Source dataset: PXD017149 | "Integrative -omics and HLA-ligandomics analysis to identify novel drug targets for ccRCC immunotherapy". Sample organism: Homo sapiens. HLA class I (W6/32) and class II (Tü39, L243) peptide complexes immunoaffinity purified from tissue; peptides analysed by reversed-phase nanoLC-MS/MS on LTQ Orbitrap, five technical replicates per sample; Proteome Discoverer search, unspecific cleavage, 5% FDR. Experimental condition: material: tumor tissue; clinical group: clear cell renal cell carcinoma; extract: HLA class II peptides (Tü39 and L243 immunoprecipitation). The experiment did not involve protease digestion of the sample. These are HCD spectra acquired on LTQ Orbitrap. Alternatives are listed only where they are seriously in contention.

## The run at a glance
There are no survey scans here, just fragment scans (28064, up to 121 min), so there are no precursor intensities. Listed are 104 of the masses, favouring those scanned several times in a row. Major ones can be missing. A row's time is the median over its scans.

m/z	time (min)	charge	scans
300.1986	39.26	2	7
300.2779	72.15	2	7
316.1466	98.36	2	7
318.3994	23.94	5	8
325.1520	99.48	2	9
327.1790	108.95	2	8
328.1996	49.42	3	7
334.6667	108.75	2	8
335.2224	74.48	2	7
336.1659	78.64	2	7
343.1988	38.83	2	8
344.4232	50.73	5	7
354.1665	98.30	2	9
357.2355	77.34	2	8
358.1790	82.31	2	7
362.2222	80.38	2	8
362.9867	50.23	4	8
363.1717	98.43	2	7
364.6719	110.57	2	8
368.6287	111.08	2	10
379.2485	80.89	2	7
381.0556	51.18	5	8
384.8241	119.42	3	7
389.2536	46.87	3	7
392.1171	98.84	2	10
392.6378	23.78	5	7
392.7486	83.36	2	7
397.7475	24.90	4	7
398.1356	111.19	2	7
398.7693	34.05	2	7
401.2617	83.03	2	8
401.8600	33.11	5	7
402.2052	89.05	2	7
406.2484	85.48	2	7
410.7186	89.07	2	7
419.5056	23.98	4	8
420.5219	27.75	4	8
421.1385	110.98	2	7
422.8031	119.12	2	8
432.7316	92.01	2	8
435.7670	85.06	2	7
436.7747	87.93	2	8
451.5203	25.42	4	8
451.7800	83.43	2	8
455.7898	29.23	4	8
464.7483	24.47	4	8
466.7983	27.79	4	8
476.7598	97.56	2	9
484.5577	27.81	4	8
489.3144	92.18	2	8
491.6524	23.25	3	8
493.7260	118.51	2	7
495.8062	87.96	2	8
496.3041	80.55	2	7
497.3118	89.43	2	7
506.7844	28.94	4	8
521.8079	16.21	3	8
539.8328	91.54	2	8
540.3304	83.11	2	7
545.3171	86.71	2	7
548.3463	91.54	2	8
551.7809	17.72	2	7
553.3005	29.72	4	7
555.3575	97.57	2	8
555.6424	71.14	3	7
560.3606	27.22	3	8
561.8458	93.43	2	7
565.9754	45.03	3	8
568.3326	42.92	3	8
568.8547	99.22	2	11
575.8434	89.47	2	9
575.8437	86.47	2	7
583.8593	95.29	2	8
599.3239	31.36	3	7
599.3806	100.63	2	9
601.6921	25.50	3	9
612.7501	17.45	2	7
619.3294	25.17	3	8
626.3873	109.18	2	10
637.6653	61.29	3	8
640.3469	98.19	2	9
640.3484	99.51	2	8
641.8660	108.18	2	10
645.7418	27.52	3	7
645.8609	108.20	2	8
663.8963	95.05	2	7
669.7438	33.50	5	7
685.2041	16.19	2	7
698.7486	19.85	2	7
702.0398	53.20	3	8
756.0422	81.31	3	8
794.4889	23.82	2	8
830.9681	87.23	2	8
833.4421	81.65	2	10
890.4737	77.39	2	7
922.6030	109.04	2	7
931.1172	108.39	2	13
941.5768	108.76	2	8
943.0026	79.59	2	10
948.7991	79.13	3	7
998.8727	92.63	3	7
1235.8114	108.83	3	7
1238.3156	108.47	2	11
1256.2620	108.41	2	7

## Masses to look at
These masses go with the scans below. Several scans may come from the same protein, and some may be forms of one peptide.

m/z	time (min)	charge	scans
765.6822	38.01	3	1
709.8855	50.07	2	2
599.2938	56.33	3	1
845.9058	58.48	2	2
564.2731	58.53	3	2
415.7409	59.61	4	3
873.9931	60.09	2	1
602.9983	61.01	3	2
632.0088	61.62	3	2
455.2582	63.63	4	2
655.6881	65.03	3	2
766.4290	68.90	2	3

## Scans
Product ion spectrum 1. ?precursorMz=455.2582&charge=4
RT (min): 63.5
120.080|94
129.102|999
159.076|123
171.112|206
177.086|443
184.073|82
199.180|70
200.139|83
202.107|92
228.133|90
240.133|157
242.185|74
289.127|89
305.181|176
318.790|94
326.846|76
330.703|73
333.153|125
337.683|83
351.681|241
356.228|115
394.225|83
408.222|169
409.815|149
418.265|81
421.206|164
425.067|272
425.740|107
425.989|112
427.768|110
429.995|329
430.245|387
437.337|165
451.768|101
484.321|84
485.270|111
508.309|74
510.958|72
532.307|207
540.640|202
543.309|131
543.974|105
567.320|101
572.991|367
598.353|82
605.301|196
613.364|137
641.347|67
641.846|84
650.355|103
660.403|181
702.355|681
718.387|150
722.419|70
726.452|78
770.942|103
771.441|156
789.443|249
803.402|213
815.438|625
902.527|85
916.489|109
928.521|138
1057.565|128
Match: TPTRFAEIIEKNLKSA - 99%
Peaks accounted for:
  177.086 y2
  305.181 y3
  418.265 y4
  532.307 y5
  660.403 y6
  330.703 y6++
  789.443 y7
  902.527 y8
  451.768 y8++
  508.309 y9++
  540.640 y14+++
  572.991 y15+++
  429.995 y15++++
  337.683 b6++
  803.402 b7
  916.489 b8
  159.076 y2-H2O
  771.441 y7-H2O
  171.112 a2
  356.228 internal KNL
  484.321 internal KNLK
  485.270 internal IEKN
  702.355 internal PTRFAE
  120.080 imm F
  430.245 y15++++ M+1

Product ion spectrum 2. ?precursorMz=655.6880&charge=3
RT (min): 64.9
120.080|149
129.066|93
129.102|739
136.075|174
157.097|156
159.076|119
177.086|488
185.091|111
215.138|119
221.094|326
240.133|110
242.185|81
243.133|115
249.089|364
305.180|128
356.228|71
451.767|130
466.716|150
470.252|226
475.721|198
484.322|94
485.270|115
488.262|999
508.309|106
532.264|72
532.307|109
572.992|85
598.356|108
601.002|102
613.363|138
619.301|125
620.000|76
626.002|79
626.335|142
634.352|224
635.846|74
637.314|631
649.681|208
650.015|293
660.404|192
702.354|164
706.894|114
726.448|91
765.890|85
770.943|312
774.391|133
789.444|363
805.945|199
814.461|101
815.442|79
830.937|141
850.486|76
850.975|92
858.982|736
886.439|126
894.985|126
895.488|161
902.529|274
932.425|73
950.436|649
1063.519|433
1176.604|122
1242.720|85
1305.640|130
Compared with scan 1, this peptide measures about 147.04 Da heavier. Shared peaks include that scan's y3, y5, y6, y7, y8, y8++, y9++ and y15+++. Shifted by that mass: scan 1's b7 to 950.436 (b8 here), b8 to 1063.519 (b9 here).
Match: M(ox)TPTRFAEIIEKNLKSA - 99%
Peaks accounted for:
  177.086 y2
  305.180 y3
  532.307 y5
  660.404 y6
  789.444 y7
  902.529 y8
  451.767 y8++
  508.309 y9++
  858.982 y15++
  572.992 y15+++
  249.089 b2
  950.436 b8
  475.721 b8++
  1063.519 b9
  532.264 b9++
  1176.604 b10
  1305.640 b11
  774.391 b13++
  830.937 b14++
  894.985 b15++
  159.076 y2-H2O
  185.091 b2-CH4SO
  886.439 b8-CH4SO
  932.425 b8-H2O
  466.716 b8-H2O++
  221.094 a2
  634.352 parent-CH4SO+++
  649.681 parent-H2O+++
  650.015 parent-NH3+++
  215.138 internal EI-CO
  242.185 internal LK
  243.133 internal EI
  356.228 internal KNL
  484.322 internal KNLK
  485.270 internal IEKN
  702.354 internal PTRFAE
  120.080 imm F
  895.488 b15++ M+1

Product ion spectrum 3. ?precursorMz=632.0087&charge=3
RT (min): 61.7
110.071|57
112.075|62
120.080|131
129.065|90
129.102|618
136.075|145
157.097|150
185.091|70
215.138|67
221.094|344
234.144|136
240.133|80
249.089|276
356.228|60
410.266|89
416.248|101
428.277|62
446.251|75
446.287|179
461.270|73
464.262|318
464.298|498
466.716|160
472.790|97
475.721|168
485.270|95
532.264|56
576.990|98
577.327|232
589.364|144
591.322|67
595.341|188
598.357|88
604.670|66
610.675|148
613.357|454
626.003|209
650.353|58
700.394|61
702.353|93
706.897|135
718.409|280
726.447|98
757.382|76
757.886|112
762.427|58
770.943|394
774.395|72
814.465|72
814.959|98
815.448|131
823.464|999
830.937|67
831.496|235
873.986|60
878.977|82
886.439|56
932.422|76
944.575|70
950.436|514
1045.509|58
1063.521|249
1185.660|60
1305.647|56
Relative to scan 2, this peptide measures about 71.04 Da lighter. Shared peaks include that scan's b2, b8, b8++, b9, b9++, b11, b13++ and b14++. Shifted by that mass: that scan's y3 to 234.144 (y2 here), y5 to 461.270 (y4 here), y6 to 589.364 (y5 here), y7 to 718.409 (y6 here), y8 to 831.496 (y7 here).
Match: M(ox)TPTRFAEIIEKNLKS - 99%
Peaks accounted for:
  234.144 y2
  461.270 y4
  589.364 y5
  718.409 y6
  831.496 y7
  416.248 y7++
  944.575 y8
  472.790 y8++
  823.464 y14++
  873.986 y15++
  249.089 b2
  950.436 b8
  475.721 b8++
  1063.521 b9
  532.264 b9++
  1305.647 b11
  774.395 b13++
  830.937 b14++
  700.394 y6-H2O
  814.465 y7-NH3
  185.091 b2-CH4SO
  886.439 b8-CH4SO
  932.422 b8-H2O
  466.716 b8-H2O++
  1045.509 b9-H2O
  221.094 a2
  610.675 parent-CH4SO+++
  626.003 parent-H2O+++
  356.228 internal KNL
  485.270 internal IEKN
  702.353 internal PTRFAE
  120.080 imm F

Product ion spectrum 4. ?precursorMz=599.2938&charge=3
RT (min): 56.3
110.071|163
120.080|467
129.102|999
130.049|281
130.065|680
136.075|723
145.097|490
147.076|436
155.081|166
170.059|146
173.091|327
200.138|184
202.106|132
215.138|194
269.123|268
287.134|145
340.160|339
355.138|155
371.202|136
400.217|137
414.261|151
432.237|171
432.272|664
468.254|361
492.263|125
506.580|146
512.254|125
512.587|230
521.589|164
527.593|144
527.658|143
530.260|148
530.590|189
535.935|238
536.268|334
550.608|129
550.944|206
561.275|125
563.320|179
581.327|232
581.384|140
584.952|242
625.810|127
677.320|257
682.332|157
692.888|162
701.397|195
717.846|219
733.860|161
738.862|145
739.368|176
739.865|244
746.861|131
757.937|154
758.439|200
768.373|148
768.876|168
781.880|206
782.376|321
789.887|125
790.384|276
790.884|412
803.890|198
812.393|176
Match: AGSAAGPGAEPQVAGAAM(ox)LGP - 60% / something else - 40%
Peaks accounted for:
  173.091 y2
  527.593 y18+++
  287.134 b4
  512.254 b7
  155.081 y2-H2O
  269.123 b4-H2O
  340.160 b5-H2O

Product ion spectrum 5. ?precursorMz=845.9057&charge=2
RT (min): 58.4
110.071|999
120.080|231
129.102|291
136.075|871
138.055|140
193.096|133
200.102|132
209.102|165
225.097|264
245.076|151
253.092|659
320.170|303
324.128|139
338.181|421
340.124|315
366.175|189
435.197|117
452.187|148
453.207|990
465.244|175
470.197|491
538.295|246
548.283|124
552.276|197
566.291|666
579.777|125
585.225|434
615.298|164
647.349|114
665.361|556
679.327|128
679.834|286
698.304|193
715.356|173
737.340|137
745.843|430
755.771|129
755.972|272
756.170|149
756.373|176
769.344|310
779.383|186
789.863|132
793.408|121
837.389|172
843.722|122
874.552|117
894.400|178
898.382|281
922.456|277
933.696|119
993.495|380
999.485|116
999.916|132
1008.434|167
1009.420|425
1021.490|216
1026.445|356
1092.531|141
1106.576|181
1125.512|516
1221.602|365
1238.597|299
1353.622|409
Match: LSHDLVQEAIDHAQD - 99%
Peaks accounted for:
  470.197 y4
  585.225 y5
  698.304 y6
  769.344 y7
  898.382 y8
  1026.445 y9
  1125.512 y10
  1238.597 y11
  1353.622 y12
  745.843 y13++
  338.181 b3
  453.207 b4
  566.291 b5
  665.361 b6
  922.456 b8
  993.495 b9
  1106.576 b10
  1221.602 b11
  679.834 b12++
  715.356 b13++
  779.383 b14++
  245.076 y2-NH3
  452.187 y4-H2O
  1008.434 y9-H2O
  1009.420 y9-NH3
  320.170 b3-H2O
  435.197 b4-H2O
  548.283 b5-H2O
  647.349 b6-H2O
  538.295 a5
  837.389 parent-NH3++
  200.102 internal AQ
  209.102 internal HA
  225.097 internal SH
  253.092 internal HD
  324.128 internal DHA
  340.124 internal SHD
  366.175 internal HDL
  465.244 internal HDLV
  110.071 imm H

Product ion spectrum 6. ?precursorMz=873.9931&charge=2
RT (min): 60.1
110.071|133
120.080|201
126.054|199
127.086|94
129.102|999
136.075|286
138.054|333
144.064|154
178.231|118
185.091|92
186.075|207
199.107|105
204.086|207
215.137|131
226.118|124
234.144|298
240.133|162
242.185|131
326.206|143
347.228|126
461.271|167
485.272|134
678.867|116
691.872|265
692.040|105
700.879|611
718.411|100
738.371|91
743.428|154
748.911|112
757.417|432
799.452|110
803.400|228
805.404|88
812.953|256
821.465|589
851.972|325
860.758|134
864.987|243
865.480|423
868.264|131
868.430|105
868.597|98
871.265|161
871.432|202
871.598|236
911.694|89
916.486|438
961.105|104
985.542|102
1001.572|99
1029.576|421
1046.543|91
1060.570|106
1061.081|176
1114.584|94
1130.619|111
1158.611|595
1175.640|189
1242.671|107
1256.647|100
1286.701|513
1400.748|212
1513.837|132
Against scan 1, the neutral mass is about 71.03 Da lighter. The peaks in common include that scan's b7 and b8. Moved by the same mass: that scan's y3 to 234.144 (y2 here), y4 to 347.228 (y3 here), y5 to 461.271 (y4 here), y7 to 718.411 (y6 here).
Match: TPTRFAEIIEKNLKS - 99%
Peaks accounted for:
  234.144 y2
  347.228 y3
  461.271 y4
  718.411 y6
  199.107 b2
  803.400 b7
  916.486 b8
  1029.576 b9
  1158.611 b10
  1286.701 b11
  1400.748 b12
  700.879 b12++
  1513.837 b13
  757.417 b13++
  821.465 b14++
  691.872 b12-H2O++
  748.911 b13-NH3++
  812.953 b14-NH3++
  1001.572 a9
  1130.619 a10
  864.987 parent-H2O++
  865.480 parent-NH3++
  242.185 internal LK
  485.272 internal IEKN
  120.080 imm F

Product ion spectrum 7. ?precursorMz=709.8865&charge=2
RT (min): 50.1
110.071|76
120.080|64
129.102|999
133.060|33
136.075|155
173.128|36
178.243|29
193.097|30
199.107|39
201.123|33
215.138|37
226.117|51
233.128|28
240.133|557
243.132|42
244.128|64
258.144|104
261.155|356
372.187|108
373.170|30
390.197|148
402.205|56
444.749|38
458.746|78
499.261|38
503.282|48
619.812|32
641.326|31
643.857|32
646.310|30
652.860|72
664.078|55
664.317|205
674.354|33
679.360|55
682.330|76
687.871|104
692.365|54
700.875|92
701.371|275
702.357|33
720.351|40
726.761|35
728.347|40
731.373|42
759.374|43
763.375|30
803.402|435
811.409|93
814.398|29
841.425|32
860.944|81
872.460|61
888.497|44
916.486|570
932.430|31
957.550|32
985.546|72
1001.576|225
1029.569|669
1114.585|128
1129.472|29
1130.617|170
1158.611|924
Against scan 6, the neutral mass is about 328.21 Da lighter. Shared peaks include scan 6's b2, b7, b8, b9 and b10. Moved by the same mass: that scan's y4 to 133.060 (y1 here), y6 to 390.197 (y3 here).
Match: TPTRFAEIIEKN - 99%
Peaks accounted for:
  133.060 y1
  261.155 y2
  390.197 y3
  503.282 y4
  199.107 b2
  674.354 b6
  803.402 b7
  402.205 b7++
  916.486 b8
  458.746 b8++
  1029.569 b9
  1158.611 b10
  643.857 b11++
  244.128 y2-NH3
  372.187 y3-H2O
  373.170 y3-NH3
  888.497 a8
  1001.576 a9
  1130.617 a10
  700.875 parent-H2O++
  701.371 parent-NH3++
  215.138 internal EI-CO
  240.133 internal EK-H2O
  243.132 internal EI
  258.144 internal EK
  702.357 internal PTRFAE
  120.080 imm F

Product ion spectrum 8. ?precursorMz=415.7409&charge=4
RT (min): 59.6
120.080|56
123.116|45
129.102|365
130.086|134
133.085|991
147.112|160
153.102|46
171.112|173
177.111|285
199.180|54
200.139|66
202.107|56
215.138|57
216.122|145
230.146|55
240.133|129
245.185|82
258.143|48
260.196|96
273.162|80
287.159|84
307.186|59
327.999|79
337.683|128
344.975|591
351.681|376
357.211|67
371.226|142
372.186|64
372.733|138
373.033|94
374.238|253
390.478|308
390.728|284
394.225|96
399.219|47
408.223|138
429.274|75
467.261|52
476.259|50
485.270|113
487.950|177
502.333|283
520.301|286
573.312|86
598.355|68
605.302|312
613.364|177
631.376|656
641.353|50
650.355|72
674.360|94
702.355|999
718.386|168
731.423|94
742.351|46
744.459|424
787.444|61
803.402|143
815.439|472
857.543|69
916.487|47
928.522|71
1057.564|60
Relative to scan 6, the neutral mass is about 87.04 Da lighter. The peaks in common include that scan's b7 and b8. Moved by the same mass: that scan's y2 to 147.112 (y1 here), y3 to 260.196 (y2 here), y4 to 374.238 (y3 here), y6 to 631.376 (y5 here).
Match: TPTRFAEIIEKNLK - 99%
Peaks accounted for:
  147.112 y1
  260.196 y2
  374.238 y3
  502.333 y4
  631.376 y5
  744.459 y6
  372.733 y6++
  857.543 y7
  429.274 y7++
  731.423 y12++
  487.950 y12+++
  520.301 y13+++
  390.478 y13++++
  674.360 b6
  337.683 b6++
  803.402 b7
  916.487 b8
  129.102 y1-H2O
  130.086 y1-NH3
  357.211 y3-NH3
  613.364 y5-H2O
  307.186 y5-H2O++
  171.112 a2
  371.226 internal IEK
  372.186 internal EKN
  476.259 internal TRFA
  485.270 internal IEKN
  573.312 internal PTRFA
  702.355 internal PTRFAE
  120.080 imm F
  390.728 y13++++ M+1

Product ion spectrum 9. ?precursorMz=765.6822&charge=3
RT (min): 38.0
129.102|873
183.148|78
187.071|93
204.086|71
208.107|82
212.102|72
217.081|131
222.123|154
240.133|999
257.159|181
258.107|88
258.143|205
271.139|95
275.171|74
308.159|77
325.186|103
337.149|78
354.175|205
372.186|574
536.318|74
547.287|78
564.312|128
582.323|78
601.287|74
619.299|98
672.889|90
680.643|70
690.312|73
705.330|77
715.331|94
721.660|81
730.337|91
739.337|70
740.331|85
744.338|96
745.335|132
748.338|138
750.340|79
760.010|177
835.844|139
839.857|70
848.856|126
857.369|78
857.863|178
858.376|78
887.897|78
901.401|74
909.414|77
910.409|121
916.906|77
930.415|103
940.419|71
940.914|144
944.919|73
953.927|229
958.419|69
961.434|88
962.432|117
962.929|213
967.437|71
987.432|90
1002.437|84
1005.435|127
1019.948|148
Match: KEPRAGSCETSFTEDREPQE-(amid) - 90%
Peaks accounted for:
  372.186 y3
  901.401 y7
  1002.437 y8
  857.369 y15++
  258.143 b2
  962.432 b17++
  258.107 y2-NH3
  354.175 y3-H2O
  848.856 y15-NH3++
  240.133 b2-H2O
  940.419 b9-H2O
  953.927 b17-NH3++
  760.010 parent-NH3+++
  962.929 b17++ M+1

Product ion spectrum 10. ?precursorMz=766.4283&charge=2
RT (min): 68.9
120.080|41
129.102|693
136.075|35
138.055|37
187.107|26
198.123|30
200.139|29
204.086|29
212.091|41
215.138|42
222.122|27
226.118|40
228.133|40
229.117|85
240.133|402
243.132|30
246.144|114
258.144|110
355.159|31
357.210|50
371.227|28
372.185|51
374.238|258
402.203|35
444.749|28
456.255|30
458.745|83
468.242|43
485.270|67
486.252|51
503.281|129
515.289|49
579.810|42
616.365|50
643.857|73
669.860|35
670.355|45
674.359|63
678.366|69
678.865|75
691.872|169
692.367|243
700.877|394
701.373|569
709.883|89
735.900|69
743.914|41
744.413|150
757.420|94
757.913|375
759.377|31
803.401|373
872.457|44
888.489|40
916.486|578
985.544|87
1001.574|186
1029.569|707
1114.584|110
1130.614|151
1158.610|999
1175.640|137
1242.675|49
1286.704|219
Against scan 7, the neutral mass is about 113.08 Da heavier. Recurring here: that scan's b6, b7, b7++, b8, b8++, b9, b10 and b11++. Shifted by that mass: scan 7's y1 to 246.144 (y2 here), y2 to 374.238 (y3 here), y3 to 503.281 (y4 here), y4 to 616.365 (y5 here).
Match: TPTRFAEIIEKNL - 99%
Peaks accounted for:
  246.144 y2
  374.238 y3
  503.281 y4
  616.365 y5
  456.255 b4
  674.359 b6
  803.401 b7
  402.203 b7++
  916.486 b8
  458.745 b8++
  1029.569 b9
  515.289 b9++
  1158.610 b10
  579.810 b10++
  1286.704 b11
  643.857 b11++
  700.877 b12++
  228.133 y2-H2O
  229.117 y2-NH3
  357.210 y3-NH3
  485.270 y4-H2O
  486.252 y4-NH3
  691.872 b12-H2O++
  692.367 b12-NH3++
  888.489 a8
  1001.574 a9
  1130.614 a10
  757.420 parent-H2O++
  757.913 parent-NH3++
  215.138 internal EI-CO
  240.133 internal EK-H2O
  243.132 internal EI
  258.144 internal EK
  371.227 internal IEK
  372.185 internal EKN
  120.080 imm F
  701.373 b12++ M+1

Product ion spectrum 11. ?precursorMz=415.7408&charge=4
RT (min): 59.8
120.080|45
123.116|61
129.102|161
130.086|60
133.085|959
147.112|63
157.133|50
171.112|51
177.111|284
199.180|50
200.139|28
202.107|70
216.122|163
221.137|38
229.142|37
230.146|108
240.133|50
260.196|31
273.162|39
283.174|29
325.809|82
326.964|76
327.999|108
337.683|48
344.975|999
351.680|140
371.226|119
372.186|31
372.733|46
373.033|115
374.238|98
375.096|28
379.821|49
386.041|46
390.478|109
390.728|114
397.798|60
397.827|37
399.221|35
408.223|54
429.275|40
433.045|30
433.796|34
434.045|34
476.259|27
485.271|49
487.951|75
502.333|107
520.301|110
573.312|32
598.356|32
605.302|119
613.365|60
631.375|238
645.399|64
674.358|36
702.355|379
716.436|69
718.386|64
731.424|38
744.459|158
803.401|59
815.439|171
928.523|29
Same precursor as scan 8 and at about the same time. The peaks in common include that scan's y5, y6, y6++, y7++, y12++, y12+++, y13+++ and y13++++.
Match: TPTRFAEIIEKNLK - 99%
Peaks accounted for:
  147.112 y1
  260.196 y2
  374.238 y3
  502.333 y4
  631.375 y5
  744.459 y6
  372.733 y6++
  429.275 y7++
  731.424 y12++
  487.951 y12+++
  520.301 y13+++
  390.478 y13++++
  674.358 b6
  337.683 b6++
  803.401 b7
  129.102 y1-H2O
  130.086 y1-NH3
  613.365 y5-H2O
  171.112 a2
  120.080 imm F
  390.728 y13++++ M+1

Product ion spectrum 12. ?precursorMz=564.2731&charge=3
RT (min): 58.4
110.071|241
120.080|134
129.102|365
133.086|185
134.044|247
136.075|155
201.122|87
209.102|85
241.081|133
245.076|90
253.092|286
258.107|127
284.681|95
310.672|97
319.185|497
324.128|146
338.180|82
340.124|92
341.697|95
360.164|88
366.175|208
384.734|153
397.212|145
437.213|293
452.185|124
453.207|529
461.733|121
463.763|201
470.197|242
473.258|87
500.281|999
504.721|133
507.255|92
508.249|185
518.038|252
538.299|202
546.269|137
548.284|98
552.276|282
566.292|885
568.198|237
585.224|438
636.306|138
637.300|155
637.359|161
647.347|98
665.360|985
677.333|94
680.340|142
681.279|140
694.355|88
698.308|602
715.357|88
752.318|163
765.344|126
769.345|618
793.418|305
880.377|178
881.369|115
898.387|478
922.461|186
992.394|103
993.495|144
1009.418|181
Same neutral mass as scan 5, in a different charge state and at about the same time. Recurring here: scan 5's b8, b9, b13++, y4, y5, y6, y7 and y8.
Match: LSHDLVQEAIDHAQD - 99%
Peaks accounted for:
  134.044 y1
  470.197 y4
  585.224 y5
  698.308 y6
  769.345 y7
  898.387 y8
  201.122 b2
  338.180 b3
  453.207 b4
  566.292 b5
  665.360 b6
  793.418 b7
  397.212 b7++
  922.461 b8
  461.733 b8++
  993.495 b9
  715.357 b13++
  245.076 y2-NH3
  452.185 y4-H2O
  568.198 y5-NH3
  681.279 y6-NH3
  752.318 y7-NH3
  880.377 y8-H2O
  1009.418 y9-NH3
  504.721 y9-H2O++
  548.284 b5-H2O
  647.347 b6-H2O
  538.299 a5
  209.102 internal HA
  253.092 internal HD
  258.107 internal QE
  324.128 internal DHA
  340.124 internal SHD
  366.175 internal HDL
  437.213 internal AIDH
  110.071 imm H

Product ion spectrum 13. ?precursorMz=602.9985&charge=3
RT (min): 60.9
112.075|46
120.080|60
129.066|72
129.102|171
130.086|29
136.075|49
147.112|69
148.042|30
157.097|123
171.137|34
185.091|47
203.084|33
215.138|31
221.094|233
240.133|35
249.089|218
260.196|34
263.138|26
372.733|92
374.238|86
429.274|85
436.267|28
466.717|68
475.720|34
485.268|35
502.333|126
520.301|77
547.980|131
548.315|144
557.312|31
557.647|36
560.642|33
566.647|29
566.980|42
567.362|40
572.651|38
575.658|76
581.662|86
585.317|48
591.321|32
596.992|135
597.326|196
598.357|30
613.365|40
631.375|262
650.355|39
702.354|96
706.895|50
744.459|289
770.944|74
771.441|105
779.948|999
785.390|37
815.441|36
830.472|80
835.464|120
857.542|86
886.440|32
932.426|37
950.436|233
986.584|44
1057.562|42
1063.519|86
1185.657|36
Against scan 3, the neutral mass is about 87.03 Da lighter. Shared peaks include scan 3's b2, b8, b8++ and b9. Moved by the same mass: that scan's y2 to 147.112 (y1 here), y4 to 374.238 (y3 here), y5 to 502.333 (y4 here), y6 to 631.375 (y5 here), y7 to 744.459 (y6 here).
Match: M(ox)TPTRFAEIIEKNLK - 99%
Peaks accounted for:
  147.112 y1
  260.196 y2
  374.238 y3
  502.333 y4
  631.375 y5
  744.459 y6
  372.733 y6++
  857.542 y7
  429.274 y7++
  986.584 y8
  779.948 y13++
  520.301 y13+++
  830.472 y14++
  249.089 b2
  950.436 b8
  475.720 b8++
  1063.519 b9
  129.102 y1-H2O
  130.086 y1-NH3
  613.365 y5-H2O
  770.944 y13-H2O++
  771.441 y13-NH3++
  185.091 b2-CH4SO
  886.440 b8-CH4SO
  932.426 b8-H2O
  466.717 b8-H2O++
  221.094 a2
  581.662 parent-CH4SO+++
  596.992 parent-H2O+++
  597.326 parent-NH3+++
  485.268 internal IEKN
  702.354 internal PTRFAE
  120.080 imm F

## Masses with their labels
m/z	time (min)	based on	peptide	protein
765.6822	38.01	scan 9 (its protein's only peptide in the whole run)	KEPRAGSCETSFTEDREPQE-(amid)	SYNDIG1L (rests on one peptide)
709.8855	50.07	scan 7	TPTRFAEIIEKN	LAP3
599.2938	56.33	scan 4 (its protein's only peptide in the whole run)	AGSAAGPGAEPQVAGAAM(ox)LGP (uncertain)	EVX1, if the peptide is right (rests on one peptide)
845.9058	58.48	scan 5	LSHDLVQEAIDHAQD	LAMA4
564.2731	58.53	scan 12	LSHDLVQEAIDHAQD	LAMA4
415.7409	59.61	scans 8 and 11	TPTRFAEIIEKNLK	LAP3
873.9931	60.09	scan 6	TPTRFAEIIEKNLKS	LAP3
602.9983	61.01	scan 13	M(ox)TPTRFAEIIEKNLK	LAP3
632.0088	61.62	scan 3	M(ox)TPTRFAEIIEKNLKS	LAP3
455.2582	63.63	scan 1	TPTRFAEIIEKNLKSA	LAP3
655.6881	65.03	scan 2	M(ox)TPTRFAEIIEKNLKSA	LAP3
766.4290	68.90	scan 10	TPTRFAEIIEKNL	LAP3

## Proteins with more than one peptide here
- Scans 1, 2, 3, 6, 7, 8, 10, 11 and 13: 8 peptides of Cytosol aminopeptidase (LAP3, P28838). These scans cover residues 210-226 of its 519 residues.